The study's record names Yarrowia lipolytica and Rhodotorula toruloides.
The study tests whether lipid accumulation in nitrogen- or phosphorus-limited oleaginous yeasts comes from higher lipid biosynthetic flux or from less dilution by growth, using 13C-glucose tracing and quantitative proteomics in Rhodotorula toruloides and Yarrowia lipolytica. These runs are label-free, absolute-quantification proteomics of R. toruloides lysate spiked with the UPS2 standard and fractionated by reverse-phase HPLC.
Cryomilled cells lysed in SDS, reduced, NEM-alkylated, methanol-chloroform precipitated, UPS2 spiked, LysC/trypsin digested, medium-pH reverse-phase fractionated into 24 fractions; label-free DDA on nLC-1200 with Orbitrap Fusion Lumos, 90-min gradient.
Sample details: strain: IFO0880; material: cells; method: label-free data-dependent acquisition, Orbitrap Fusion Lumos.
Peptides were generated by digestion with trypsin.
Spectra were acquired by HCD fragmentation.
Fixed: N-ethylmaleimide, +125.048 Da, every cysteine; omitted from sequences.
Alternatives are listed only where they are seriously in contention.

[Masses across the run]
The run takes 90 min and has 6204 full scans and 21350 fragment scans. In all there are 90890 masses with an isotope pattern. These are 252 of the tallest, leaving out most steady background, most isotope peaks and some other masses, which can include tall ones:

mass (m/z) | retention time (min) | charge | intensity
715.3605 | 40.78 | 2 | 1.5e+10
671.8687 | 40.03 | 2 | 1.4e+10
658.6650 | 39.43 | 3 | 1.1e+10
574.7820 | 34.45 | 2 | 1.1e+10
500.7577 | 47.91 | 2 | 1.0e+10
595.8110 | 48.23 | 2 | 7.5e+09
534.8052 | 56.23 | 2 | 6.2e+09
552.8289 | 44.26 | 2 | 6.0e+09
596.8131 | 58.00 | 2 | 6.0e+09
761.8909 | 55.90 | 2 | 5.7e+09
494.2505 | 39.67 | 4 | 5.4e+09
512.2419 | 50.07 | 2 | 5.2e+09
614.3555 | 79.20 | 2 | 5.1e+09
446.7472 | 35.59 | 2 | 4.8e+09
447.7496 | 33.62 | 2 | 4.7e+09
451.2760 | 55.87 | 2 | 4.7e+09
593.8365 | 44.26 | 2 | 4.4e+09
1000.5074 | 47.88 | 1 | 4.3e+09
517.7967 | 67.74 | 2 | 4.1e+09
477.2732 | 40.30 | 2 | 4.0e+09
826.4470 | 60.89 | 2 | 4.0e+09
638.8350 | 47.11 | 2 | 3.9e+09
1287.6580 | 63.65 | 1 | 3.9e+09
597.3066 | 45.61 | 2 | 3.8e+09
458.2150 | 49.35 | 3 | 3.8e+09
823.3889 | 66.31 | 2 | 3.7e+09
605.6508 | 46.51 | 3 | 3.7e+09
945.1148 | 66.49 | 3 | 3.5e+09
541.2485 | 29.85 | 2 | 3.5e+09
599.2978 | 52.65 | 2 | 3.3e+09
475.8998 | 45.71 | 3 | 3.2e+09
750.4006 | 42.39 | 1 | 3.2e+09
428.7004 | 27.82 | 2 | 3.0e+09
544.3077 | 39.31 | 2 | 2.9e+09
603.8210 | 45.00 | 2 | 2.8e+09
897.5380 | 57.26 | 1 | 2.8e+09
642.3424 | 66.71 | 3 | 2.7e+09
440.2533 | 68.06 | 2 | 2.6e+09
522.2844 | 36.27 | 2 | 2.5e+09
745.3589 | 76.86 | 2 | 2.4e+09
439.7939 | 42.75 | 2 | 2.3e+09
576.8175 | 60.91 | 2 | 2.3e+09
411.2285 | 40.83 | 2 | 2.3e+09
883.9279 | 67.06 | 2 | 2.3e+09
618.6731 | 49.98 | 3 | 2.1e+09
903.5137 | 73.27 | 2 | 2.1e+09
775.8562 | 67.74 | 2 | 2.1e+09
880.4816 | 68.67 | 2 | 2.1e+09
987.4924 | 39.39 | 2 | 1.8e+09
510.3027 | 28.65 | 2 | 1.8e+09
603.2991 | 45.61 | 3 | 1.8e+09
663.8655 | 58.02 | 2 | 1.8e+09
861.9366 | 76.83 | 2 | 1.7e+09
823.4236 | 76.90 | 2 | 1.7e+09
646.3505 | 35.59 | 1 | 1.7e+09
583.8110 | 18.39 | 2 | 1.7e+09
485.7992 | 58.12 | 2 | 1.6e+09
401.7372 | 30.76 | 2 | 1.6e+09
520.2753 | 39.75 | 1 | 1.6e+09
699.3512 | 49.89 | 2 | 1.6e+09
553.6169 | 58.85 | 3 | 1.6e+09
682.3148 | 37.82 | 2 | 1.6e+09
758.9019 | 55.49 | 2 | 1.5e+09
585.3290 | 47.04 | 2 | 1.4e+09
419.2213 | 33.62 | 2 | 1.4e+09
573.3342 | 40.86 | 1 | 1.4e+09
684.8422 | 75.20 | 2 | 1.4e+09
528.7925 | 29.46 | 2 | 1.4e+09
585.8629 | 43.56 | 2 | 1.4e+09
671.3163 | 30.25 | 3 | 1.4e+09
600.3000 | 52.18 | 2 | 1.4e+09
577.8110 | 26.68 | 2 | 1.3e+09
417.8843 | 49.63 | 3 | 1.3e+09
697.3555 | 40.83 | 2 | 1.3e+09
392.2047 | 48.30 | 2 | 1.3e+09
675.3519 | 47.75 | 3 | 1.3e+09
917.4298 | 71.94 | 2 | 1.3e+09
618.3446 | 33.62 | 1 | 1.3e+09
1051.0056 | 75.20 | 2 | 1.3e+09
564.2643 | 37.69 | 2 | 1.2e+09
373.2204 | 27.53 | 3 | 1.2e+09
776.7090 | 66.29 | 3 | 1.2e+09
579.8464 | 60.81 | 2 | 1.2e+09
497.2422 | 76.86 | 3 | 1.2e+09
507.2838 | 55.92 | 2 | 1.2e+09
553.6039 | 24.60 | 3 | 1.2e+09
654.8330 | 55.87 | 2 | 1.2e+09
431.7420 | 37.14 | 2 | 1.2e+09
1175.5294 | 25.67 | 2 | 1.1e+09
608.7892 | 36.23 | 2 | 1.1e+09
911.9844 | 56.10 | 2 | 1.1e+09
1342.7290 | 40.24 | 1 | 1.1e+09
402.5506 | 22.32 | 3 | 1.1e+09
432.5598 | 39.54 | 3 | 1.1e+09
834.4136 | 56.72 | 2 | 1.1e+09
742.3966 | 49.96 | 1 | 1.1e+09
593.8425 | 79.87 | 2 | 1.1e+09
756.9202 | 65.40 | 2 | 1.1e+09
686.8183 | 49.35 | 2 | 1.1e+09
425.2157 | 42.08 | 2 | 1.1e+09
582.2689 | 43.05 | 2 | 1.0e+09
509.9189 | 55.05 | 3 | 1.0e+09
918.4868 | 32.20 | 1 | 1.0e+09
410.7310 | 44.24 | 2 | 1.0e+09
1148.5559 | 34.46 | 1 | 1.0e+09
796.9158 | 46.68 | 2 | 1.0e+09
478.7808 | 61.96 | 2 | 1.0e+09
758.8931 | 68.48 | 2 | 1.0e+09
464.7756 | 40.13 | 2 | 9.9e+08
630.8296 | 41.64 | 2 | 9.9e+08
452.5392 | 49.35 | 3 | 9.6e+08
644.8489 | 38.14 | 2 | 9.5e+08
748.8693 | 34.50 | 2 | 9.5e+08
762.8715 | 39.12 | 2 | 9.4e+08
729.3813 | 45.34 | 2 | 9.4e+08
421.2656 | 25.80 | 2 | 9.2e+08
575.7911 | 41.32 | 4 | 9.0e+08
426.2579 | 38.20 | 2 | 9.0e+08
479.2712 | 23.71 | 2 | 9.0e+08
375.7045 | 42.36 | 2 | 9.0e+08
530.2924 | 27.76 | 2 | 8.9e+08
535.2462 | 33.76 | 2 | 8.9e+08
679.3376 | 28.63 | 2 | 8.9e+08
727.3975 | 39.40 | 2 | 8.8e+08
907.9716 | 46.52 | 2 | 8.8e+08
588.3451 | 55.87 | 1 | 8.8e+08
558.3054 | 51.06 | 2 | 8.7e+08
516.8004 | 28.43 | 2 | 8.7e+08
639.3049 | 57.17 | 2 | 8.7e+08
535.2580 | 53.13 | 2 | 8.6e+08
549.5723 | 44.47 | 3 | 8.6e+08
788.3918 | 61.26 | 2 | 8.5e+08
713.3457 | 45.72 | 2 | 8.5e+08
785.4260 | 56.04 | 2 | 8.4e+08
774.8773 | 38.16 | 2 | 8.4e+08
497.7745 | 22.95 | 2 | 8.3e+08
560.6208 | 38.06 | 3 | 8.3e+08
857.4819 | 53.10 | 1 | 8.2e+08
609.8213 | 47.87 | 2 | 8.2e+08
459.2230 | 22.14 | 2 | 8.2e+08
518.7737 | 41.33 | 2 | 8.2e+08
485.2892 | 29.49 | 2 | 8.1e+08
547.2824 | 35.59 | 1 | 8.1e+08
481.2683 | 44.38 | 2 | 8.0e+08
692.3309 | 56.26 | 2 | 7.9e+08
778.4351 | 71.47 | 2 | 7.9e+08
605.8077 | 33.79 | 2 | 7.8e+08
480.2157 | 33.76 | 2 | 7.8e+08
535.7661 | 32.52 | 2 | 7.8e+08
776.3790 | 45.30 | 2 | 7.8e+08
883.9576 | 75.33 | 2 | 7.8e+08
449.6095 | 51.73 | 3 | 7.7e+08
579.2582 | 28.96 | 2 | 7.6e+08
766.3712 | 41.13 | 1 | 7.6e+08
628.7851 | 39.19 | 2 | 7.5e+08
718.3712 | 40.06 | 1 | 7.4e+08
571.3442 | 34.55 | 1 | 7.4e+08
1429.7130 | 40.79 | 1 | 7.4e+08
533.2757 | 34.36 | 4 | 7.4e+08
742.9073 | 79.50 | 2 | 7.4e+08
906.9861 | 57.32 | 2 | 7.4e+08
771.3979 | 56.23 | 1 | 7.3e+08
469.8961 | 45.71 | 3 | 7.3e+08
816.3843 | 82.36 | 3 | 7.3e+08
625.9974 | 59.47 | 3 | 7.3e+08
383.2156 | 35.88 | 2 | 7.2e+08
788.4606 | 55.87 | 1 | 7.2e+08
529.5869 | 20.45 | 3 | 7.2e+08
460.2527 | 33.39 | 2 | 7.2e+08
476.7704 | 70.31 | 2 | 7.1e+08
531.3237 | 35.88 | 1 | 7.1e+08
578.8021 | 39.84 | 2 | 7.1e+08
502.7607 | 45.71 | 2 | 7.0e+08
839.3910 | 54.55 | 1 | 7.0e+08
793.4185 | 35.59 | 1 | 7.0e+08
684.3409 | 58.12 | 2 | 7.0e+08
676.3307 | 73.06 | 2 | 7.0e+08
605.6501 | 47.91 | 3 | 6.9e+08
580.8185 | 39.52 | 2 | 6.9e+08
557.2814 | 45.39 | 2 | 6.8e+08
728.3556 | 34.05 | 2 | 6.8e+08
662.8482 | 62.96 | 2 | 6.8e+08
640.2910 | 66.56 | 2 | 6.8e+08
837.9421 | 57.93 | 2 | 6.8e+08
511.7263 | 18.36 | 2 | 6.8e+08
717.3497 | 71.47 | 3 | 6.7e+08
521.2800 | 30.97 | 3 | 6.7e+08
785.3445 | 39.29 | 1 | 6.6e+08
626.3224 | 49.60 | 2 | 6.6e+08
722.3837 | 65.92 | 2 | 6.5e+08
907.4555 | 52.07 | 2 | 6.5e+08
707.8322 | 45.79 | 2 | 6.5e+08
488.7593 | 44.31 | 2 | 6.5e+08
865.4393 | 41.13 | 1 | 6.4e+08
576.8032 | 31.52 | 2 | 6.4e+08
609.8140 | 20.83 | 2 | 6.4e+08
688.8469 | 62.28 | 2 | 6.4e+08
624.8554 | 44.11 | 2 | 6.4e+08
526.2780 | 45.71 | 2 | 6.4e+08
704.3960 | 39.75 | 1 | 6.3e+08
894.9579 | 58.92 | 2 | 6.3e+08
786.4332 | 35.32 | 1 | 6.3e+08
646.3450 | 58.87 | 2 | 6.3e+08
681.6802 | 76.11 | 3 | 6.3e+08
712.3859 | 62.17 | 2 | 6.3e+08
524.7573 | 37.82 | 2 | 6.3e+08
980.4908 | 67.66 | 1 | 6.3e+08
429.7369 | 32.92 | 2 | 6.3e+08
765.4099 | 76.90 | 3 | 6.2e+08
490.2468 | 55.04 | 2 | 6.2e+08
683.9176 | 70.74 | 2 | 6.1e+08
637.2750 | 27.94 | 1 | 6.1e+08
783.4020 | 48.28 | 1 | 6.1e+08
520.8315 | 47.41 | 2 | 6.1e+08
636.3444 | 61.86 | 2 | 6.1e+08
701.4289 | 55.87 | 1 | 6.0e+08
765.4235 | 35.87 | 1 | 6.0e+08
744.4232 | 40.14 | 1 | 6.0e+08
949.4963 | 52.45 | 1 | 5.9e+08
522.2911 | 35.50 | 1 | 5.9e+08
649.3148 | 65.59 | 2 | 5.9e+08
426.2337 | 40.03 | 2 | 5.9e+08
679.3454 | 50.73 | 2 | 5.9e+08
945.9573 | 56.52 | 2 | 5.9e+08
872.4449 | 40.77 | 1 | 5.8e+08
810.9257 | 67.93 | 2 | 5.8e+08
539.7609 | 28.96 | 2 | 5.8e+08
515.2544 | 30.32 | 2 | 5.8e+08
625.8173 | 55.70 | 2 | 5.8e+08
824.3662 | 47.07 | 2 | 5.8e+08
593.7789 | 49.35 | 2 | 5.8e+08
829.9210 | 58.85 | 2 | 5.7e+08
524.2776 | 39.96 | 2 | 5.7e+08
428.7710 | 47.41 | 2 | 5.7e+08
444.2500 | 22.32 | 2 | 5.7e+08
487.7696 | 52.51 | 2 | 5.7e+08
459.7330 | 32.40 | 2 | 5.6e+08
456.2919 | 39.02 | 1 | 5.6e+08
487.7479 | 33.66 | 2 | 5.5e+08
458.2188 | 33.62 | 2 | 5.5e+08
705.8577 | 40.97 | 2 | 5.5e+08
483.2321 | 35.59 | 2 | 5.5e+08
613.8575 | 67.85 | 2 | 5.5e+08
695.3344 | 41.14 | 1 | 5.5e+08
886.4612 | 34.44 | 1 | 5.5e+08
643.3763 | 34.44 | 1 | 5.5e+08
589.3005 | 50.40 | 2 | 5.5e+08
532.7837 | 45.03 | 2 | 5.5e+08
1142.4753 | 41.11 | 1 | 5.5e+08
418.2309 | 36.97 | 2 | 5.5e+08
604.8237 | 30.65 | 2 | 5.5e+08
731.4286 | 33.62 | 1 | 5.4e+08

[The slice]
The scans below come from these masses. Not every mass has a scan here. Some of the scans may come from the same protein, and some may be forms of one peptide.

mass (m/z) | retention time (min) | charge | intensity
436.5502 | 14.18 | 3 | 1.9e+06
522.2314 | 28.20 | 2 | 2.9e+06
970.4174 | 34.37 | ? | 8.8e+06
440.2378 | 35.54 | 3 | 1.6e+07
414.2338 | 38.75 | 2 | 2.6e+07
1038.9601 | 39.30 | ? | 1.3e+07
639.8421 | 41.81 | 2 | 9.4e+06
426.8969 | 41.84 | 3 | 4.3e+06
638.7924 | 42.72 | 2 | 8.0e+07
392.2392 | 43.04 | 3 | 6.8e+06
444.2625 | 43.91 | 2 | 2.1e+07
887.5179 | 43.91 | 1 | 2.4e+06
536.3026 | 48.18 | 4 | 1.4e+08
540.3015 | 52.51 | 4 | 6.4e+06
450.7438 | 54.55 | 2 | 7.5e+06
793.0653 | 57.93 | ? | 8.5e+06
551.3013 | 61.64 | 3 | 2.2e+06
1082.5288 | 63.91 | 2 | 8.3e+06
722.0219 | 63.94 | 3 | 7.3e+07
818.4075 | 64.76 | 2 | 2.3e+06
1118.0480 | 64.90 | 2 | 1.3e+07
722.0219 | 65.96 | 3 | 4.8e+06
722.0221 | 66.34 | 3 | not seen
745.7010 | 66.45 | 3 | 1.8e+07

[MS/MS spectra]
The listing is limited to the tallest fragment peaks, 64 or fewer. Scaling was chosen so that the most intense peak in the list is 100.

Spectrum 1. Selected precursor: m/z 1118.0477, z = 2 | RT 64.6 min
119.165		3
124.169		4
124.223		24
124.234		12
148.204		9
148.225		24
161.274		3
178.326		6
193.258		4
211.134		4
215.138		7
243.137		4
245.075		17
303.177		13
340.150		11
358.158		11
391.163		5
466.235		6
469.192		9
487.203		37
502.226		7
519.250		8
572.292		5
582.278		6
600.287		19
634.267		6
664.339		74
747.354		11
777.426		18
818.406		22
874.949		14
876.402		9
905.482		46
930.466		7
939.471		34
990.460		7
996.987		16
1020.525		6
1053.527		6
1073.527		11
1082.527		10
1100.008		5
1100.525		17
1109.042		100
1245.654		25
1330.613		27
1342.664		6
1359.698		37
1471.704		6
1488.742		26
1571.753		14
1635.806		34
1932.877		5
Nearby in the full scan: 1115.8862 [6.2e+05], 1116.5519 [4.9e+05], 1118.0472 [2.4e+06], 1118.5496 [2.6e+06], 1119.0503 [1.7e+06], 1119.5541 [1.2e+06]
Peaks accounted for: y3 +GRA 303.177 | y4 +Y 466.235 | y6 +PT 664.339 | y7 +L 777.426 | y8 +Q 905.482 | y11 +KPD 1245.654 | y12 +N 1359.698 | y13 +E 1488.742 | y14 +F 1635.806 | y14^2+ 818.406 | y15^2+ +I 874.949 | y16^2+ +E 939.471 | y17^2+ +D 996.987 | y18^2+ +I 1053.527 | b2 +EI 243.137 | b3 +D 358.158 | b4 +E 487.203 | b5 +I 600.287 | b6 +F 747.354 | b7 +E 876.402 | b11 1330.613 | b13 +QL 1571.753 | b18^2+ 1073.527 | y12-NH3 1342.664 | y13-NH3 1471.704 | y16-H2O^2+ 930.466 | b3-H2O 340.150 | b4-H2O 469.192 | b5-H2O 582.278 | b9-H2O 1100.525 | a2 215.138 | a5 572.292 | parent-H2O^2+ 1109.042 | int(DE) 245.075 | int(FEN) 391.163
Suggested sequence: EIDEIFENKPDQLPTYGRA
Match probability: 99%
Lower-ranked matches: nothing close

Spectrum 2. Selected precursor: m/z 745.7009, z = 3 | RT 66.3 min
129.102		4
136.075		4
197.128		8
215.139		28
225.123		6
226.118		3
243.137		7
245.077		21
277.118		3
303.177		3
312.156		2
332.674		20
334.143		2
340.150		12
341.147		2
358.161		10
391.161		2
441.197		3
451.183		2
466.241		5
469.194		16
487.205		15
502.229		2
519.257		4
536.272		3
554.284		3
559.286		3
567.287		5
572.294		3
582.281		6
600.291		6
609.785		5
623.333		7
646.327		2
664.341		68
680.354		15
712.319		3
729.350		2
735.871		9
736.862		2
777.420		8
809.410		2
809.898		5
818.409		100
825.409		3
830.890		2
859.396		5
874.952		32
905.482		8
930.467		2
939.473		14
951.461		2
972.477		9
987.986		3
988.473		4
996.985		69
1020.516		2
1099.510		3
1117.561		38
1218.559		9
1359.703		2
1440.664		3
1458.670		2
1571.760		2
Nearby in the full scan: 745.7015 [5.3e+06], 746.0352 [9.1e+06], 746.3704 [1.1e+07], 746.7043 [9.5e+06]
The same neutral mass as scan 1, in a different charge state, but 2 min later. Recurring here: that scan's y6, y7, y8, y12, y14^2+, y15^2+, y16^2+ and y17^2+.
Peaks accounted for: y3 +GRA 303.177 | y4 +Y 466.241 | y5 +T 567.287 | y6 +P 664.341 | y6^2+ 332.674 | y7 +L 777.420 | y8 +Q 905.482 | y9 +D 1020.516 | y10 +P 1117.561 | y10^2+ 559.286 | y11^2+ +K 623.333 | y12 +N 1359.703 | y12^2+ 680.354 | y14^2+ +FE 818.409 | y15^2+ +I 874.952 | y16^2+ +E 939.473 | y17^2+ +D 996.985 | b2 +EI 243.137 | b3 +D 358.161 | b4 +E 487.205 | b5 +I 600.291 | b12 1458.670 | b13 +L 1571.760 | y6-H2O 646.327 | y13-H2O^2+ 735.871 | y14-H2O^2+ 809.410 | y14-NH3^2+ 809.898 | y16-H2O^2+ 930.467 | y17-H2O^2+ 987.986 | y17-NH3^2+ 988.473 | b2-H2O 225.123 | b3-H2O 340.150 | b4-H2O 469.194 | b5-H2O 582.281 | b6-H2O 729.350 | b12-H2O 1440.664 | a2 215.139 | a5 572.294 | int(DE) 245.077 | int(FE) 277.118 | int(PDQ) 341.147 | int(FEN) 391.161 | int(FENK) 519.257 | Y immonium 136.075
Suggested sequence: EIDEIFENKPDQLPTYGRA
Match probability: 99%
Lower-ranked matches: nothing close

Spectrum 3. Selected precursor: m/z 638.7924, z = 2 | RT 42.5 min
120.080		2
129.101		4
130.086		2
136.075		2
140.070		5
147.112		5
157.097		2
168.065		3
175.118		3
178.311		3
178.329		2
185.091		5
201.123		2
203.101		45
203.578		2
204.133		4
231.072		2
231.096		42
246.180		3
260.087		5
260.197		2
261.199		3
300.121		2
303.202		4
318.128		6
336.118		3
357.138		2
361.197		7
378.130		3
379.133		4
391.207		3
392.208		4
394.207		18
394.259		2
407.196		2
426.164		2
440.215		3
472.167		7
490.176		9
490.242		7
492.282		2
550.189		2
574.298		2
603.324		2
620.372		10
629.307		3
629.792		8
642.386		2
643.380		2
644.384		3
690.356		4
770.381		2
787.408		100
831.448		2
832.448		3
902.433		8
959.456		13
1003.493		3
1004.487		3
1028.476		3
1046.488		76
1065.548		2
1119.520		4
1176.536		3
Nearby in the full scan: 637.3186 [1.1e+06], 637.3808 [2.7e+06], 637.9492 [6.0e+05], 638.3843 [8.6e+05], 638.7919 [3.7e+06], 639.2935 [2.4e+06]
Peaks accounted for: y1 +R 175.118 | y2 +W 361.197 | y3 +E 490.242 | y4 +I 603.324 | y5 +S 690.356 | y6 +P 787.408 | y6^2+ 394.207 | y7 +D 902.433 | y8 +G 959.456 | y9 +S 1046.488 | b2 +TE 231.096 | b3 +S 318.128 | b5 +GD 490.176 | y6-NH3 770.381 | y9-H2O 1028.476 | b3-H2O 300.121 | b4-H2O 357.138 | b5-H2O 472.167 | a2 203.101 | parent-H2O^2+ 629.792 | int(PS-CO) 157.097 | int(PS) 185.091 | int(SI) 201.123 | int(SGD) 260.087
Suggested sequence: TESGDPSIEWR
Match probability: 99%
Lower-ranked matches: nothing close

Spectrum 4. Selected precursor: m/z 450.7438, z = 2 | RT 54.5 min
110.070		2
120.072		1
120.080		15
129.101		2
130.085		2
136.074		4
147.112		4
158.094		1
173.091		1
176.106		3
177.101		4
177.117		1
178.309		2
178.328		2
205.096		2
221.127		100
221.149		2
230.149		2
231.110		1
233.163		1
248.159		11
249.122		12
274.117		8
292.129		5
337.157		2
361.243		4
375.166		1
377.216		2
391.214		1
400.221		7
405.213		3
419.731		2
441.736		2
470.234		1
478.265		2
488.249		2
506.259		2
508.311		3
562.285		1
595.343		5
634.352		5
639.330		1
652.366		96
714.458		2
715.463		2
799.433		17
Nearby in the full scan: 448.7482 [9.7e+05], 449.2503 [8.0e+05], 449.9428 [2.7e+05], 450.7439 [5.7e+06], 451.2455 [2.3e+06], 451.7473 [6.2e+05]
Peaks accounted for: y1 +K 147.112 | y2 +T 248.159 | y3 +L 361.243 | y4 +F 508.311 | y5 +S 595.343 | y6 +G 652.366 | y7 +F 799.433 | y7^2+ 400.221 | b2 +TF 249.122 | y1-H2O 129.101 | y1-NH3 130.085 | y2-H2O 230.149 | y6-H2O 634.352 | y7-H2O^2+ 391.214 | b2-H2O 231.110 | b4-H2O 375.166 | a2 221.127 | parent-H2O^2+ 441.736 | int(FG-CO) 177.101 | int(FG) 205.096 | int(FGS-H2O) 274.117 | int(FGS) 292.129 | int(GSFL) 405.213 | F immonium 120.080
Suggested sequence: TFGSFLTK
Match probability: 99%
Lower-ranked matches: nothing close

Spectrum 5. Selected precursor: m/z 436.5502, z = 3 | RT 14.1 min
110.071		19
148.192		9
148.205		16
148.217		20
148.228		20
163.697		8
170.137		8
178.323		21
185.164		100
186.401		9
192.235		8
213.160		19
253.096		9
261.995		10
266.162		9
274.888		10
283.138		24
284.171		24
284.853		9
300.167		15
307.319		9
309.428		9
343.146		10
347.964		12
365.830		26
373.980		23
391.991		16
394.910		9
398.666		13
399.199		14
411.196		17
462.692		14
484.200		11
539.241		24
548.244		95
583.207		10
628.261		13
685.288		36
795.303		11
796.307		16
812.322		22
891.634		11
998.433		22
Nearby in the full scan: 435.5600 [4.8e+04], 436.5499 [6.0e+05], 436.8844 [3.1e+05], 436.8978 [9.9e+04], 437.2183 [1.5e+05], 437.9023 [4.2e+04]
Peaks accounted for: y2 +HK 284.171 | y3 +D 399.199 | y6 +GGD 628.261 | y7 +G 685.288 | y7^2+ 343.146 | y10 +GQQ 998.433 | y11^2+ +P 548.244 | y11^3+ 365.830 | b2 +IV 213.160 | y2-H2O 266.162 | y8-NH3^2+ 398.666 | y9-NH3^2+ 462.692 | y11-H2O^2+ 539.241 | a2 185.164 | int(PGQ) 283.138 | int(PGQQ) 411.196 | H immonium 110.071
Suggested sequence: IVPGQQGGGDDHK
Match probability: 75%
Lower-ranked matches: nothing close

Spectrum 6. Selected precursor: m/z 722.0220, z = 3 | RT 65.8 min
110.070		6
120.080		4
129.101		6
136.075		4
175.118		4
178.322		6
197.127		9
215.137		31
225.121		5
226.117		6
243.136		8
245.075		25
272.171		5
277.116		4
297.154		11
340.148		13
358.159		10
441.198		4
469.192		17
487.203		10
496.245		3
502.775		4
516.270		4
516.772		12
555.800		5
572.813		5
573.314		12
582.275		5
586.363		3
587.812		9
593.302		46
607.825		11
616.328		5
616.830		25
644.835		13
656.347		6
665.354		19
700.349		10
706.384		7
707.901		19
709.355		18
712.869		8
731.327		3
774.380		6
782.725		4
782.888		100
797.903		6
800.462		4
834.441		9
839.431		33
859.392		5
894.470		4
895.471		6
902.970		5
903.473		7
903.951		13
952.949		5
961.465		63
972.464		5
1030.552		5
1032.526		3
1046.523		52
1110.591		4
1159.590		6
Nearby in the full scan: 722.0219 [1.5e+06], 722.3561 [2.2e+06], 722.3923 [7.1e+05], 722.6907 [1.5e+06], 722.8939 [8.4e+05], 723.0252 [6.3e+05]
Relative to scan 1, the neutral mass is about 71.04 Da lighter. Shared peaks include scan 1's b2, b3 and b4. Shifted by that mass, divided by the ion's charge: scan 1's y6 to 593.302 (y5 here), y7 to 706.384 (y6 here), y8 to 834.441 (y7 here), y14^2+ to 782.888 (y13^2+ here), y15^2+ to 839.431 (y14^2+ here).
Peaks accounted for: y1 +R 175.118 | y4 +TYG 496.245 | y5 +P 593.302 | y5^2+ 297.154 | y6 +L 706.384 | y7 +Q 834.441 | y9 +PD 1046.523 | y10^2+ +K 587.812 | y11^2+ +N 644.835 | y12^2+ +E 709.355 | y13^2+ +F 782.888 | y14^2+ +I 839.431 | y15^2+ +E 903.951 | y16^2+ +D 961.465 | b2 +EI 243.136 | b3 +D 358.159 | b4 +E 487.203 | y12-H2O^2+ 700.349 | y13-NH3^2+ 774.380 | y16-NH3^2+ 952.949 | b2-H2O 225.121 | b3-H2O 340.148 | b4-H2O 469.192 | b5-H2O 582.275 | a2 215.137 | int(DE) 245.075 | int(FE) 277.116 | F immonium 120.080 | Y immonium 136.075
Suggested sequence: EIDEIFENKPDQLPTYGR
Match probability: 99%
Lower-ranked matches: nothing close

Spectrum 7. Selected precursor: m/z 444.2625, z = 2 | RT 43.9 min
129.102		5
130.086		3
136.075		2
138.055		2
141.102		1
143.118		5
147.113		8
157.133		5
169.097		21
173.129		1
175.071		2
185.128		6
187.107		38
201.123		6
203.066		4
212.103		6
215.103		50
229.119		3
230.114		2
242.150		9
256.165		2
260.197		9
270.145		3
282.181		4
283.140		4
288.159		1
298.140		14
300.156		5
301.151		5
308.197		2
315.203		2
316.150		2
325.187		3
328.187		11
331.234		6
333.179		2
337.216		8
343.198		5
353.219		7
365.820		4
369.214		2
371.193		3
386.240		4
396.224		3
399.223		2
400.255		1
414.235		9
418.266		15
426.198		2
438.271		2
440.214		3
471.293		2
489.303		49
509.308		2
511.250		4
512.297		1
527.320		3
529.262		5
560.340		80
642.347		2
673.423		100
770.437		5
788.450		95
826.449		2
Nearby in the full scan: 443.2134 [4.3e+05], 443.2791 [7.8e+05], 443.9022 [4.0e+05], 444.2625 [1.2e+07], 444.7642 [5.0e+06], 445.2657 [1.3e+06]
Peaks accounted for: y1 +K 147.113 | y2 +L 260.197 | y3 +A 331.234 | y4 +S 418.266 | y5 +A 489.303 | y6 +A 560.340 | y7 +L 673.423 | y7^2+ 337.216 | y8 +D 788.450 | b2 +VD 215.103 | b3 +L 328.187 | b4 +A 399.223 | y1-H2O 129.102 | y1-NH3 130.086 | y4-H2O 400.255 | y4-NH3^2+ 201.123 | y5-H2O 471.293 | y8-H2O 770.437 | a2 187.107 | int(LA-CO) 157.133 | int(LA) 185.128 | int(AAS-H2O) 212.103 | int(DL) 229.119 | int(AAS) 230.114 | int(LAA) 256.165 | int(DLA) 300.156 | int(AASA) 301.151 | int(LAAS) 343.198 | int(DLAA) 371.193
Suggested sequence: VDLAASALK
Match probability: 99%
Lower-ranked matches: nothing close

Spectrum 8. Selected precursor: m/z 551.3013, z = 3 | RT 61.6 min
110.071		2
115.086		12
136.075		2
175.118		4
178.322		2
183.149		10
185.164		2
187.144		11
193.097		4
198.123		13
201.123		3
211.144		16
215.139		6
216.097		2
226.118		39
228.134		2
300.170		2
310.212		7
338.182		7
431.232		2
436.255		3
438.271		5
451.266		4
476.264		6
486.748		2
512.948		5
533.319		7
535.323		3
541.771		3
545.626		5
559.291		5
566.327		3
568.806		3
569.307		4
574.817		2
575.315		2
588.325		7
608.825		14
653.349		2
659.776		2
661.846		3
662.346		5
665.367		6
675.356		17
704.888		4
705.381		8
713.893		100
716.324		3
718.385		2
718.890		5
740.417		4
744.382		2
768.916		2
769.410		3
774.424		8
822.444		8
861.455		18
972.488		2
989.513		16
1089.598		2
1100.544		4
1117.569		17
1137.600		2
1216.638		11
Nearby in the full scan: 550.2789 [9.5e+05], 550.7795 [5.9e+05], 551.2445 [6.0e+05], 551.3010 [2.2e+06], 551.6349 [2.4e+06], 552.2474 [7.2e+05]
Peaks accounted for: y1 +R 175.118 | y2 +Y 338.182 | y3 +L 451.266 | y4 +H 588.325 | y5 +S 675.356 | y6 +V 774.424 | y7 +S 861.455 | y7^2+ 431.232 | y8 +Q 989.513 | y9 +Q 1117.569 | y9^2+ 559.291 | y10 +V 1216.638 | y10^2+ 608.825 | y11^2+ +L 665.367 | y12^2+ +P 713.893 | y12^3+ 476.264 | b2 +PQ 226.118 | b4 +PL 436.255 | b5 +V 535.323 | y8-NH3 972.488 | y8-NH3^2+ 486.748 | y9-NH3 1100.544 | y12-H2O^2+ 704.888 | y12-NH3^2+ 705.381 | y13-H2O^2+ 768.916 | y13-NH3^2+ 769.410 | a2 198.123 | parent-NH3^3+ 545.626 | int(PL-CO) 183.149 | int(PL) 211.144 | int(QS) 216.097 | int(VQ) 228.134 | int(PLV) 310.212 | int(QPLV) 438.271 | int(PLVQQ) 566.327 | H immonium 110.071 | Y immonium 136.075
Suggested sequence: PQPLVQQSVSHLYR
Match probability: 99%
Lower-ranked matches: nothing close

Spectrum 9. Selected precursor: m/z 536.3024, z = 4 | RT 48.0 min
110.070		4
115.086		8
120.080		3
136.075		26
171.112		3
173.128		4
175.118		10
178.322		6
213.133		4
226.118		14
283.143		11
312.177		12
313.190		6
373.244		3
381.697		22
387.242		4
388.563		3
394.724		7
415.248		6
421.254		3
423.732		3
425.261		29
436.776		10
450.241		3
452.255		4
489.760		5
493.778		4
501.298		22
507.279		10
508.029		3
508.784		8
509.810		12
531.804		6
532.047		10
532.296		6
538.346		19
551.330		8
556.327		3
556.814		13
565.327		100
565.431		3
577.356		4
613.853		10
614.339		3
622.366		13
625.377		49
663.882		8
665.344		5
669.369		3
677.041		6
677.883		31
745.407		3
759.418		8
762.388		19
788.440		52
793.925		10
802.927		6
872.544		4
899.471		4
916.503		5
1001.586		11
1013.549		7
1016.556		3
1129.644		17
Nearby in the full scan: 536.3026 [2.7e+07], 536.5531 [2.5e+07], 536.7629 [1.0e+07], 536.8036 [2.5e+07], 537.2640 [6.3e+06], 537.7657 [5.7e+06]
Peaks accounted for: y1 +R 175.118 | y2 +H 312.177 | y3 +L 425.261 | y3^2+ 213.133 | y4 +I 538.346 | y5 +S 625.377 | y5^2+ 313.190 | y6 +Y 788.440 | y6^2+ 394.724 | y7 +Q 916.503 | y8 +P 1013.549 | y8^2+ 507.279 | y16^4+ 493.778 | y17^3+ +G 677.041 | y17^4+ 508.029 | b2 +LG 171.112 | b4 +LH 421.254 | b5 +R 577.356 | b7^2+ +PV 387.242 | b8 +V 872.544 | b8^2+ 436.776 | b9 +E 1001.586 | b9^2+ 501.298 | b10 +Q 1129.644 | b10^2+ 565.327 | b11^2+ +P 613.853 | b12^2+ +Q 677.883 | b12^3+ 452.255 | b13^2+ +Y 759.418 | b14^2+ +S 802.927 | y7-NH3 899.471 | y7-NH3^2+ 450.241 | b10-H2O^2+ 556.327 | b10-NH3^2+ 556.814 | b12-NH3^2+ 669.369 | b14-H2O^2+ 793.925 | parent-H2O^4+ 531.804 | parent-NH3^4+ 532.047 | int(QP) 226.118 | H immonium 110.070 | Y immonium 136.075 | parent-NH3^4+ 13C 532.296
Suggested sequence: LGLHRPVVEQPQYSILHR
Match probability: 99%
Lower-ranked matches: nothing close

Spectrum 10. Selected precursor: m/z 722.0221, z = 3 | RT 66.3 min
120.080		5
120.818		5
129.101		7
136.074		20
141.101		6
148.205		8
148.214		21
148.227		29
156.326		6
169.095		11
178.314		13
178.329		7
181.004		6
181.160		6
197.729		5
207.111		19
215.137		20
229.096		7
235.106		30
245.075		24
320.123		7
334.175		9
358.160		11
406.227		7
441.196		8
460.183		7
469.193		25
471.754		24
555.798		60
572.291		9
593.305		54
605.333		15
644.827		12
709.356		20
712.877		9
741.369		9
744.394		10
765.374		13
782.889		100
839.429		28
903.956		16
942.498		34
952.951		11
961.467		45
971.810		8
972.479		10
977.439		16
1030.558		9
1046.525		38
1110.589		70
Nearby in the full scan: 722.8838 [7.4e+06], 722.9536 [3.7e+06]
Same precursor as scan 6. Recurring here: that scan's b3, y5, y9, y12^2+, y13^2+, y14^2+, y15^2+ and y16^2+.
Peaks accounted for: y5 593.305 | y9 1046.525 | y12^2+ +ENK 709.356 | y13^2+ +F 782.889 | y14^2+ +I 839.429 | y15^2+ +E 903.956 | y16^2+ +D 961.467 | b3 +EID 358.160 | y16-NH3^2+ 952.951 | b4-H2O 469.193 | a2 215.137 | int(DE) 245.075 | F immonium 120.080 | Y immonium 136.074
Suggested sequence: EIDEIFENKPDQLPTYGR
Match probability: 90%
Lower-ranked matches: nothing close

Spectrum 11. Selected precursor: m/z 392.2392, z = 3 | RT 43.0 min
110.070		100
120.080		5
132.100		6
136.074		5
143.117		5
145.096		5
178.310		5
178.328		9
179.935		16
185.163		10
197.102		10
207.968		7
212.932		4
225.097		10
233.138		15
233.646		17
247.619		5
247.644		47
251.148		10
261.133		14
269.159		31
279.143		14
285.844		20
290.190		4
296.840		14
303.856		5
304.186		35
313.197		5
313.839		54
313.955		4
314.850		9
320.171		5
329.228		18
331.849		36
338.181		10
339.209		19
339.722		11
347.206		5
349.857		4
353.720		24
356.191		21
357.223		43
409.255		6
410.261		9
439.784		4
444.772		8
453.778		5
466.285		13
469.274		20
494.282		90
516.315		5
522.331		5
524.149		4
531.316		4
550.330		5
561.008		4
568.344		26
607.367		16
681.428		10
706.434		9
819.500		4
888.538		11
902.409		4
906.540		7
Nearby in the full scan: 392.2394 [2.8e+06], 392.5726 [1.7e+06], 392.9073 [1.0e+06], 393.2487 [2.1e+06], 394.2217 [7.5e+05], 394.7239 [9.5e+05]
Peaks accounted for: y2 +YR 338.181 | y3 +R 494.282 | y3^2+ 247.644 | y4 +L 607.367 | y4^2+ 304.186 | y5 +V 706.434 | y5^2+ 353.720 | b4 469.274 | b5 +V 568.344 | b6 +L 681.428 | y2-H2O 320.171 | b5-H2O 550.330 | b7-H2O^2+ 410.261 | a2 185.163 | int(QQV) 356.191 | Y immonium 136.074
Suggested sequence: VLQQVLRYR
Match probability: 90%
Lower-ranked matches: nothing close

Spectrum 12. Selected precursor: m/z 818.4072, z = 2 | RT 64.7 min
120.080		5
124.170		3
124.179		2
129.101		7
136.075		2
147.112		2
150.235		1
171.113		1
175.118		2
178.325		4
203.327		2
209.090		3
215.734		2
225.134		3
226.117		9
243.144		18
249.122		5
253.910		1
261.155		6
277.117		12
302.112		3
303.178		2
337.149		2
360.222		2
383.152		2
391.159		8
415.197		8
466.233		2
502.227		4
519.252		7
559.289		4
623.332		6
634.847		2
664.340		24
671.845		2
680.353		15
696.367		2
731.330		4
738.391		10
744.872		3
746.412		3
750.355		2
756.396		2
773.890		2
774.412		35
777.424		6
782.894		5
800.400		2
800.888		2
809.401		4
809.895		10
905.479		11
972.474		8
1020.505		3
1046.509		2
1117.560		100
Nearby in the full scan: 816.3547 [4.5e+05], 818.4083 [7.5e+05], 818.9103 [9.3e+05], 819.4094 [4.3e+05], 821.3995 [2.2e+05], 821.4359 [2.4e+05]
Against scan 1, this peptide measures about 599.28 Da lighter. Recurring here: scan 1's y3, y4, y6, y7 and y8. Moved by the same mass, divided by the ion's charge: scan 1's b7 to 277.117 (b2 here), b11 to 731.330 (b6 here), b13 to 972.474 (b8 here), b18^2+ to 773.890 (b13^2+ here).
Peaks accounted for: y3 +GRA 303.178 | y4 +Y 466.233 | y6 +PT 664.340 | y7 +L 777.424 | y8 +Q 905.479 | y9 +D 1020.505 | y10 +P 1117.560 | y10^2+ 559.289 | y11^2+ +K 623.332 | y12^2+ +N 680.353 | y13^2+ +E 744.872 | b2 +FE 277.117 | b3 +N 391.159 | b4 +K 519.252 | b6 +PD 731.330 | b8 +QL 972.474 | b13^2+ 773.890 | y12-NH3^2+ 671.845 | b4-NH3 502.227 | a2 249.122 | parent-H2O^2+ 809.401 | parent-NH3^2+ 809.895 | int(NK) 243.144 | F immonium 120.080 | Y immonium 136.075
Suggested sequence: FENKPDQLPTYGRA
Match probability: 99%
Lower-ranked matches: nothing close

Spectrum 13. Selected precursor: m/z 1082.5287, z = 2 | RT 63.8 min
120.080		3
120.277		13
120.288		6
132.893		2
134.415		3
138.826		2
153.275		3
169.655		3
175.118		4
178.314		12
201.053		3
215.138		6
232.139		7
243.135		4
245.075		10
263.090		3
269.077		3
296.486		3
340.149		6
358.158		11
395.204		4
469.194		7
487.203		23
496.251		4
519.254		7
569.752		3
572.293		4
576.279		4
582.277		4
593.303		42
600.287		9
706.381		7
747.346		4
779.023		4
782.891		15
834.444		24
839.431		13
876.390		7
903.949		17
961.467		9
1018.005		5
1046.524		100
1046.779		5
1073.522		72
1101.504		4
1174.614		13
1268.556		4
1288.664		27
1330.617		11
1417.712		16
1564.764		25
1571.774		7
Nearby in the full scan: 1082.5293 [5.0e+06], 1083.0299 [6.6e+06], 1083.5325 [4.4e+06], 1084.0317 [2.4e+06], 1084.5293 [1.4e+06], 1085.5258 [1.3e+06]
Same neutral mass as scan 6, at another charge, but 2 min earlier. Recurring here: that scan's y5, y6, y7, y9, y13^2+, y14^2+, y15^2+ and y16^2+.
Peaks accounted for: y1 +R 175.118 | y2 +G 232.139 | y3 +Y 395.204 | y4 +T 496.251 | y5 +P 593.303 | y6 +L 706.381 | y7 +Q 834.444 | y9 +PD 1046.524 | y10 +K 1174.614 | y11 +N 1288.664 | y12 +E 1417.712 | y13 +F 1564.764 | y13^2+ 782.891 | y14^2+ +I 839.431 | y15^2+ +E 903.949 | y16^2+ +D 961.467 | y17^2+ +I 1018.005 | b2 +EI 243.135 | b3 +D 358.158 | b4 +E 487.203 | b5 +I 600.287 | b6 +F 747.346 | b7 +E 876.390 | b11 1330.617 | b13 +QL 1571.774 | y5-NH3 576.279 | b3-H2O 340.149 | b4-H2O 469.194 | b5-H2O 582.277 | b9-NH3 1101.504 | a2 215.138 | a5 572.293 | parent-H2O^2+ 1073.522 | int(DE) 245.075 | int(FENK) 519.254 | F immonium 120.080
Suggested sequence: EIDEIFENKPDQLPTYGR
Match probability: 99%
Lower-ranked matches: nothing close

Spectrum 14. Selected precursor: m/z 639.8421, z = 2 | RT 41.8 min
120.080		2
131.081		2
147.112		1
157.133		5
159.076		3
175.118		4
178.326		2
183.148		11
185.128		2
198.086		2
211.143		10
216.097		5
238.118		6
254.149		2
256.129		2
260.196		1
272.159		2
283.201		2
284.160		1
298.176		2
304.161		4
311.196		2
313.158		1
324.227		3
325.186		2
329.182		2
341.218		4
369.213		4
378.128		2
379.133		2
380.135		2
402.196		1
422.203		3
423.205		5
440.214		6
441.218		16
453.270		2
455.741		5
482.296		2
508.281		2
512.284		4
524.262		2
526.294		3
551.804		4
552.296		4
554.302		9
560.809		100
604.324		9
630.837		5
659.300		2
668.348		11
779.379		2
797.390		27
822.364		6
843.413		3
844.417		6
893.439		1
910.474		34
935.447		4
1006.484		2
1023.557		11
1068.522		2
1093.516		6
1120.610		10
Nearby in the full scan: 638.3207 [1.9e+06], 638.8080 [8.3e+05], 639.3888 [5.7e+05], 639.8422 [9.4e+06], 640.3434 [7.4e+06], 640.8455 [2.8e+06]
Peaks accounted for: y1 +R 175.118 | y2 +E 304.161 | y3 +H 441.218 | y4 +L 554.302 | y5 +N 668.348 | y6 +E 797.390 | y7 +L 910.474 | y7^2+ 455.741 | y8 +L 1023.557 | y8^2+ 512.284 | y9 +P 1120.610 | y9^2+ 560.809 | y10^2+ +S 604.324 | b2 +AS 159.076 | b3 +P 256.129 | b4 +L 369.213 | b5 +L 482.296 | y3-H2O 423.205 | y6-H2O 779.379 | y7-NH3 893.439 | y9-H2O^2+ 551.804 | y9-NH3^2+ 552.296 | b3-H2O 238.118 | a2 131.081 | a4 341.218 | parent-H2O^2+ 630.837 | int(PL-CO) 183.148 | int(PL) 211.143 | int(SPL) 298.176 | int(PLL) 324.227 | int(PLLE) 453.270
Suggested sequence: ASPLLENLHER
Match probability: 99%
Lower-ranked matches: nothing close

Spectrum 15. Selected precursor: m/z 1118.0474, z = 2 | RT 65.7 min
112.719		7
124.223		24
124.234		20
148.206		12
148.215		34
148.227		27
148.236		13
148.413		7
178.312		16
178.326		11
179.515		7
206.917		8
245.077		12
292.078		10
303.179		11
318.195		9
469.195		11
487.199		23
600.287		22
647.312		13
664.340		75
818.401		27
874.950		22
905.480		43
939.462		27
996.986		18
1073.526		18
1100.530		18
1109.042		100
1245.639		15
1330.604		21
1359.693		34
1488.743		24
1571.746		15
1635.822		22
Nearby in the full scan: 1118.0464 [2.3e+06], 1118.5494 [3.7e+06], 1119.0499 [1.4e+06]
The same precursor as scan 1. The peaks in common include scan 1's y11, y12, y13, y14, y14^2+, y15^2+, y16^2+ and y17^2+.
Peaks accounted for: y3 +GRA 303.179 | y6 +PTY 664.340 | y8 +QL 905.480 | y11 +KPD 1245.639 | y12 +N 1359.693 | y13 +E 1488.743 | y14 +F 1635.822 | y14^2+ 818.401 | y15^2+ +I 874.950 | y16^2+ +E 939.462 | y17^2+ +D 996.986 | b4 487.199 | b5 +I 600.287 | b11 1330.604 | b13 +QL 1571.746 | b18^2+ 1073.526 | y6-NH3 647.312 | b4-H2O 469.195 | b9-H2O 1100.530 | parent-H2O^2+ 1109.042 | int(DE) 245.077
Suggested sequence: EIDEIFENKPDQLPTYGRA
Match probability: 99%
Lower-ranked matches: nothing close

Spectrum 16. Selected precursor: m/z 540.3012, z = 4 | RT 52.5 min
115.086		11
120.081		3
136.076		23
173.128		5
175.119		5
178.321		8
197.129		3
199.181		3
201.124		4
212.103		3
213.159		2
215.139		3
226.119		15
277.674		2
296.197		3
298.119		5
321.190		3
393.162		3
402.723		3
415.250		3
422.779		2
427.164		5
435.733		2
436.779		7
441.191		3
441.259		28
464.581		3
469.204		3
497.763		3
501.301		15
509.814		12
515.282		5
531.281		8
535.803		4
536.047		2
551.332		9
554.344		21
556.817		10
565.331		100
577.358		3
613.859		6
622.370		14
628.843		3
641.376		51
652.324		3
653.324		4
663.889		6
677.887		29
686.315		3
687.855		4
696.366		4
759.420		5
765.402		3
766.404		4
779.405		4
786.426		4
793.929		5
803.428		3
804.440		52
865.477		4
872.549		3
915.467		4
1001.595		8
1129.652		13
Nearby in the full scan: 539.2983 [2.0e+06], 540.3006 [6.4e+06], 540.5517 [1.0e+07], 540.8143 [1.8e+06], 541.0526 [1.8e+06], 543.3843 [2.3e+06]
Compared with scan 9, the neutral mass is about 16.00 Da heavier. Recurring here: that scan's b9, b9^2+, b10, b10^2+, b11^2+, b12^2+, b13^2+ and y1. Shifted by that mass, divided by the ion's charge: that scan's y3 to 441.259, y4 to 554.344, y5 to 641.376, y5^2+ to 321.190, y6 to 804.440.
Peaks accounted for: y1 +R 175.119 | y3 +LH(ox) 441.259 | y4 +I 554.344 | y4^2+ 277.674 | y5 +S 641.376 | y5^2+ 321.190 | y6 +Y 804.440 | y6^2+ 402.723 | y8^2+ +PQ 515.282 | b5 577.358 | b8 +PVV 872.549 | b8^2+ 436.779 | b9 +E 1001.595 | b9^2+ 501.301 | b10 +Q 1129.652 | b10^2+ 565.331 | b11^2+ +P 613.859 | b12^2+ +Q 677.887 | b13^2+ +Y 759.420 | y6-H2O 786.426 | y7-NH3 915.467 | b10-NH3^2+ 556.817 | b14-H2O^2+ 793.929 | parent-H2O^4+ 535.803 | parent-NH3^4+ 536.047 | int(SI-CO) 173.128 | int(PV) 197.129 | int(SI) 201.124 | int(QP) 226.119 | int(PVV) 296.197 | Y immonium 136.076
Suggested sequence: LGLHRPVVEQPQYSILH(ox)R
Match probability: 75%
Lower-ranked matches: nothing close

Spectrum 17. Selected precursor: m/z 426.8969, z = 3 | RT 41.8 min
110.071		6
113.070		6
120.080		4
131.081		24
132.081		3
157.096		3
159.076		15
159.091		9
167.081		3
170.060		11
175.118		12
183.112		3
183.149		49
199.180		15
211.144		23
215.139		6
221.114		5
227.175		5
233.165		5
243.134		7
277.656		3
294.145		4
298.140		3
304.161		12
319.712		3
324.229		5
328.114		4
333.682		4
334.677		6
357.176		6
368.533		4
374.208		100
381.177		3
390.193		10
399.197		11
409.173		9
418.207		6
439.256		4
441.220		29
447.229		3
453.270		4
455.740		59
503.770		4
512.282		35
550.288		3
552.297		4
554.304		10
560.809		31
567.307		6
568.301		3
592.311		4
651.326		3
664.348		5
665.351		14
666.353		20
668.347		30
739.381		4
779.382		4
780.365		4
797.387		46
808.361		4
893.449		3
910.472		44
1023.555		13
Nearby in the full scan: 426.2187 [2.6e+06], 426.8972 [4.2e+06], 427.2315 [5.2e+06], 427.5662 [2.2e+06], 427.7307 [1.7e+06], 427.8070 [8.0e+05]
The same neutral mass as scan 14, in a different charge state and at about the same time. The peaks in common include that scan's y4, y5, y6, y7, y7^2+, y8, y8^2+ and y9^2+.
Peaks accounted for: y1 +R 175.118 | y2 +E 304.161 | y3 +H 441.220 | y3^2+ 221.114 | y4 +L 554.304 | y4^2+ 277.656 | y5 +N 668.347 | y5^2+ 334.677 | y6 +E 797.387 | y6^2+ 399.197 | y7 +L 910.472 | y7^2+ 455.740 | y8 +L 1023.555 | y8^2+ 512.282 | y9^2+ +P 560.809 | y9^3+ 374.208 | b2 +AS 159.076 | y5-NH3 651.326 | y6-H2O 779.382 | y6-NH3 780.365 | y6-H2O^2+ 390.193 | y7-NH3 893.449 | y7-NH3^2+ 447.229 | y8-NH3^2+ 503.770 | y9-NH3^2+ 552.297 | a2 131.081 | int(PL-CO) 183.149 | int(LL-CO) 199.180 | int(PL) 211.144 | int(LE-CO) 215.139 | int(LL) 227.175 | int(LE) 243.134 | int(PLL) 324.229 | int(LEN) 357.176 | int(PLLE) 453.270 | H immonium 110.071
Suggested sequence: ASPLLENLHER
Match probability: 99%
Lower-ranked matches: nothing close

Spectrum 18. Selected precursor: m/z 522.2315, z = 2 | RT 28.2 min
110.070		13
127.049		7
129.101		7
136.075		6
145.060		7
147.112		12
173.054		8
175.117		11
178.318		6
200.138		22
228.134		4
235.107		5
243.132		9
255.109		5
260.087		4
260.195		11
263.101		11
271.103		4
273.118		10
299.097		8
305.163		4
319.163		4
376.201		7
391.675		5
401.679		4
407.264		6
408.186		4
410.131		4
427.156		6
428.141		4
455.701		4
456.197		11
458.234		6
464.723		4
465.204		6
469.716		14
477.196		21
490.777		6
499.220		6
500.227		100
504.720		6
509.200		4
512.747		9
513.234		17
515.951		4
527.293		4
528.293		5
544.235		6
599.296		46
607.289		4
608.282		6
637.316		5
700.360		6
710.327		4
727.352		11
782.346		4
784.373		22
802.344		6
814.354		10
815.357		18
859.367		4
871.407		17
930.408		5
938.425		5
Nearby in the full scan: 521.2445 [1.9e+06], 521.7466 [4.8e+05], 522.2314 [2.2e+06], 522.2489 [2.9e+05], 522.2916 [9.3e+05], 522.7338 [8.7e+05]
Peaks accounted for: y1 +R 175.117 | y3 +PC 500.227 | y4 +V 599.296 | y5 +Q 727.352 | y6 +G 784.373 | y7 +S 871.407 | b2 +GD 173.054 | b3 +S 260.087 | b6 +GQV 544.235 | y5-NH3 710.327 | b4-H2O 299.097 | b5-H2O 427.156 | b5-NH3 428.141 | a2 145.060 | int(QV-CO) 200.138 | int(QV) 228.134 | int(SGQ-H2O) 255.109 | int(SGQ) 273.118
Suggested sequence: GDSGQVPCR
Match probability: 99%
Lower-ranked matches: nothing close

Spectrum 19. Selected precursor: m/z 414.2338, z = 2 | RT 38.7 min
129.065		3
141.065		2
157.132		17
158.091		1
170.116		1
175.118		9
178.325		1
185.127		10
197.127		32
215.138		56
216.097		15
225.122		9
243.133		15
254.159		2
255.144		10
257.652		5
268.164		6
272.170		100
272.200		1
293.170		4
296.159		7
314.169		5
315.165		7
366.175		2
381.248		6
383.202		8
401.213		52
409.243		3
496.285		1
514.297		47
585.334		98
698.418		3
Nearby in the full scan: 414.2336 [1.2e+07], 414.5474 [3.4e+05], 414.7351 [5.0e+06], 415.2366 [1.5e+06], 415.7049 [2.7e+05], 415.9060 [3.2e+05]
Peaks accounted for: y1 +R 175.118 | y2 +P 272.170 | y3 +E 401.213 | y4 +L 514.297 | y4^2+ 257.652 | y5 +A 585.334 | y5^2+ 293.170 | y6 +L 698.418 | b2 +EL 243.133 | b3 +A 314.169 | y1-NH3 158.091 | y2-H2O 254.159 | y2-NH3 255.144 | y3-H2O 383.202 | y4-H2O 496.285 | b2-H2O 225.122 | b3-H2O 296.159 | b4-H2O 409.243 | a2 215.138 | int(LA-CO) 157.132 | int(LA) 185.127
Suggested sequence: ELALEPR
Match probability: 60%
Lower-ranked matches: EIAIEPR (confidence 35%)
The I/L forms fit the peaks equally well.

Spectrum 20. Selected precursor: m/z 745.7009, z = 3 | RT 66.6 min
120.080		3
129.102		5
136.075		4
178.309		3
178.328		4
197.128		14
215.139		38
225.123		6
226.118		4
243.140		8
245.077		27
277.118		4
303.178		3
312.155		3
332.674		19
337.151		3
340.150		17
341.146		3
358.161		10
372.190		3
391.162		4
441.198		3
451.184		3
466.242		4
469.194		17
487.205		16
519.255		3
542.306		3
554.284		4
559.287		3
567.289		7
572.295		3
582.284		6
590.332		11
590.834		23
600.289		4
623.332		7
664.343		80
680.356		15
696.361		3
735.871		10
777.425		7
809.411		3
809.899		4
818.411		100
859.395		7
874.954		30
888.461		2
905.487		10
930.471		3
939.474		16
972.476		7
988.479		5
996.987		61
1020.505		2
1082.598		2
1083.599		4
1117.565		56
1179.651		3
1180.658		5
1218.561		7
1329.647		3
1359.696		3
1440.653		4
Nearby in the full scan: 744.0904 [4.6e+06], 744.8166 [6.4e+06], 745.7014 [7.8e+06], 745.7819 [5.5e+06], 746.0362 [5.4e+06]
The same precursor as scan 2 and at about the same time. Recurring here: that scan's y10^2+, y11^2+, y12, y12^2+, y14^2+, y15^2+, y16^2+ and y17^2+.
Peaks accounted for: y3 +GRA 303.178 | y4 +Y 466.242 | y5 +T 567.289 | y6 +P 664.343 | y6^2+ 332.674 | y7 +L 777.425 | y8 +Q 905.487 | y9 +D 1020.505 | y10 +P 1117.565 | y10^2+ 559.287 | y11^2+ +K 623.332 | y12 +N 1359.696 | y12^2+ 680.356 | y14^2+ +FE 818.411 | y15^2+ +I 874.954 | y16^2+ +E 939.474 | y17^2+ +D 996.987 | b3 +EID 358.161 | b4 +E 487.205 | b5 +I 600.289 | y8-NH3 888.461 | y13-H2O^2+ 735.871 | y14-H2O^2+ 809.411 | y14-NH3^2+ 809.899 | y16-H2O^2+ 930.471 | y17-NH3^2+ 988.479 | b2-H2O 225.123 | b3-H2O 340.150 | b4-H2O 469.194 | a2 215.139 | a5 572.295 | int(DE) 245.077 | int(FE) 277.118 | int(PDQ) 341.146 | int(ENK) 372.190 | int(FEN) 391.162 | int(FENK) 519.255 | F immonium 120.080 | Y immonium 136.075
Suggested sequence: EIDEIFENKPDQLPTYGRA
Match probability: 99%
Lower-ranked matches: nothing close

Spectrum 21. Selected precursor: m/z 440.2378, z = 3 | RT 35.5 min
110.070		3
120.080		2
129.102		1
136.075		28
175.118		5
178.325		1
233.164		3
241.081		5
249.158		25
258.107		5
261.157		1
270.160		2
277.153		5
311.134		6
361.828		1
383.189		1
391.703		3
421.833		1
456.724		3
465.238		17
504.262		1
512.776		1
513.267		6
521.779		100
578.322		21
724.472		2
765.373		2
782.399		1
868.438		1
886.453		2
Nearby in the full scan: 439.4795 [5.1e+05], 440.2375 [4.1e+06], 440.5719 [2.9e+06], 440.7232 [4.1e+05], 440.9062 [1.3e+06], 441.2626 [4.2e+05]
Peaks accounted for: y1 +R 175.118 | y4^2+ +AHR 270.160 | y6 +NE 782.399 | y6^2+ 391.703 | y7^2+ +F 465.238 | y8^2+ +L 521.779 | y9^2+ +I 578.322 | b2 +YI 277.153 | y6-NH3 765.373 | y6-NH3^2+ 383.189 | y7-NH3^2+ 456.724 | y8-H2O^2+ 512.776 | y8-NH3^2+ 513.267 | a2 249.158 | int(LF-CO) 233.164 | int(LF) 261.157 | H immonium 110.070 | F immonium 120.080 | Y immonium 136.075
Suggested sequence: YILFNEAHRR
Match probability: 98%
Lower-ranked matches: nothing close

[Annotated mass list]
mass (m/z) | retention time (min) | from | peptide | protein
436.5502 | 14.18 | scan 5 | IVPGQQGGGDDHK (uncertain) | BY PROTMAP: gi|472582990|gb|EMS20652.1| nuclear polyadenylated RNA-binding protein Nab2 [Rhodosporidium toruloides NP11] gi|647396675|emb|CDR39114.1| RHTO0S04e01596g1_1 [Rhodosporidium toruloides] (A0A0K3CJE7), if the peptide is right
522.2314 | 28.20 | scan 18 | GDSGQVPCR | BY PROTMAP: gi|472582990|gb|EMS20652.1| nuclear polyadenylated RNA-binding protein Nab2 [Rhodosporidium toruloides NP11] gi|647396675|emb|CDR39114.1| RHTO0S04e01596g1_1 [Rhodosporidium toruloides] (A0A0K3CJE7)
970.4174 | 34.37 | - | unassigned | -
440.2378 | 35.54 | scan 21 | YILFNEAHRR | BY PROTMAP: gi|472586483|gb|EMS24002.1| MAGE family protein [Rhodosporidium toruloides NP11] gi|647397887|emb|CDR41275.1| RHTO0S06e00232g1_1 [Rhodosporidium toruloides] (A0A0K3CCT3)
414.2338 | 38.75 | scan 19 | ELALEPR (I or L uncertain) | RHTO0S02e12904g1_1 (A0A061AI75)
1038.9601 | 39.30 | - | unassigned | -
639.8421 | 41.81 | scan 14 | ASPLLENLHER | Uncharacterized protein (A0A2T0A144)
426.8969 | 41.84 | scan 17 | ASPLLENLHER | Uncharacterized protein (A0A2T0A144)
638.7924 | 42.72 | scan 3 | TESGDPSIEWR | BY PROTMAP: gi|472586483|gb|EMS24002.1| MAGE family protein [Rhodosporidium toruloides NP11] gi|647397887|emb|CDR41275.1| RHTO0S06e00232g1_1 [Rhodosporidium toruloides] (A0A0K3CCT3)
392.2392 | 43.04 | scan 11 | VLQQVLRYR | Uncharacterized protein (A0A2T0A144)
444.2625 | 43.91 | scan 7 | VDLAASALK | RHTO0S02e12904g1_1 (A0A061AI75)
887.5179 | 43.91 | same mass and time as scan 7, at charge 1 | VDLAASALK | RHTO0S02e12904g1_1 (A0A061AI75)
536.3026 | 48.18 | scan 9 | LGLHRPVVEQPQYSILHR | BY PROTMAP: gi|342320513|gb|EGU12453.1| Voltage-gated potassium channel beta-2 subunit [Rhodotorula glutinis ATCC 204091] (A0A0K3CL50)
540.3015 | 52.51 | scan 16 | LGLHRPVVEQPQYSILH(ox)R (uncertain) | BY PROTMAP: gi|342320513|gb|EGU12453.1| Voltage-gated potassium channel beta-2 subunit [Rhodotorula glutinis ATCC 204091] (A0A0K3CL50), if the peptide is right
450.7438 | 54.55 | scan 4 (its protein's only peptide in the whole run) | TFGSFLTK | CUE domain-containing protein (A0A0K3CHN6) (rests on one peptide)
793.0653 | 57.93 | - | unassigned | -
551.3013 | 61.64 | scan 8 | PQPLVQQSVSHLYR | BY PROTMAP: gi|472586483|gb|EMS24002.1| MAGE family protein [Rhodosporidium toruloides NP11] gi|647397887|emb|CDR41275.1| RHTO0S06e00232g1_1 [Rhodosporidium toruloides] (A0A0K3CCT3)
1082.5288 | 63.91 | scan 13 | EIDEIFENKPDQLPTYGR | BY PROTMAP: gi|342320513|gb|EGU12453.1| Voltage-gated potassium channel beta-2 subunit [Rhodotorula glutinis ATCC 204091] (A0A0K3CL50)
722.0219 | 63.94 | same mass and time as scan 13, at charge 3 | EIDEIFENKPDQLPTYGR | BY PROTMAP: gi|342320513|gb|EGU12453.1| Voltage-gated potassium channel beta-2 subunit [Rhodotorula glutinis ATCC 204091] (A0A0K3CL50)
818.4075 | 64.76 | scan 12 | FENKPDQLPTYGRA | BY PROTMAP: gi|342320513|gb|EGU12453.1| Voltage-gated potassium channel beta-2 subunit [Rhodotorula glutinis ATCC 204091] (A0A0K3CL50)
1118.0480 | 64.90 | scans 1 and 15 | EIDEIFENKPDQLPTYGRA | BY PROTMAP: gi|342320513|gb|EGU12453.1| Voltage-gated potassium channel beta-2 subunit [Rhodotorula glutinis ATCC 204091] (A0A0K3CL50)
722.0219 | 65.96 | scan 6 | EIDEIFENKPDQLPTYGR | BY PROTMAP: gi|342320513|gb|EGU12453.1| Voltage-gated potassium channel beta-2 subunit [Rhodotorula glutinis ATCC 204091] (A0A0K3CL50)
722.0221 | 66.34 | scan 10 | EIDEIFENKPDQLPTYGR | BY PROTMAP: gi|342320513|gb|EGU12453.1| Voltage-gated potassium channel beta-2 subunit [Rhodotorula glutinis ATCC 204091] (A0A0K3CL50)
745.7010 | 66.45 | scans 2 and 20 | EIDEIFENKPDQLPTYGRA | BY PROTMAP: gi|342320513|gb|EGU12453.1| Voltage-gated potassium channel beta-2 subunit [Rhodotorula glutinis ATCC 204091] (A0A0K3CL50)

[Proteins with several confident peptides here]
- Scans 1, 2, 6, 9, 10, 12, 13, 15 and 20: 4 peptides of BY PROTMAP: gi|342320513|gb|EGU12453.1| Voltage-gated potassium channel beta-2 subunit [Rhodotorula glutinis ATCC 204091] (FGENESH: predicted gene_7.172, A0A0K3CL50). These scans cover residues 282-299 and 429-447 of its 447 residues. Scan 16 may belong here too.
- Scans 3, 8 and 21: 3 peptides of BY PROTMAP: gi|472586483|gb|EMS24002.1| MAGE family protein [Rhodosporidium toruloides NP11] gi|647397887|emb|CDR41275.1| RHTO0S06e00232g1_1 [Rhodosporidium toruloides] (FGENESH: predicted gene_2.6, A0A0K3CCT3). These scans cover residues 101-110, 174-187 and 344-354 of its 425 residues.
- Scans 7 and 19: 2 peptides of RHTO0S02e12904g1_1 (RHTO0S_02e12904g, A0A061AI75). These scans cover residues 436-442 and 894-902 of its 1080 residues.
- Scans 11, 14 and 17: 2 peptides of Uncharacterized protein (AAT19DRAFT_9818, A0A2T0A144). These scans cover residues 647-657 and 1248-1256 of its 1303 residues.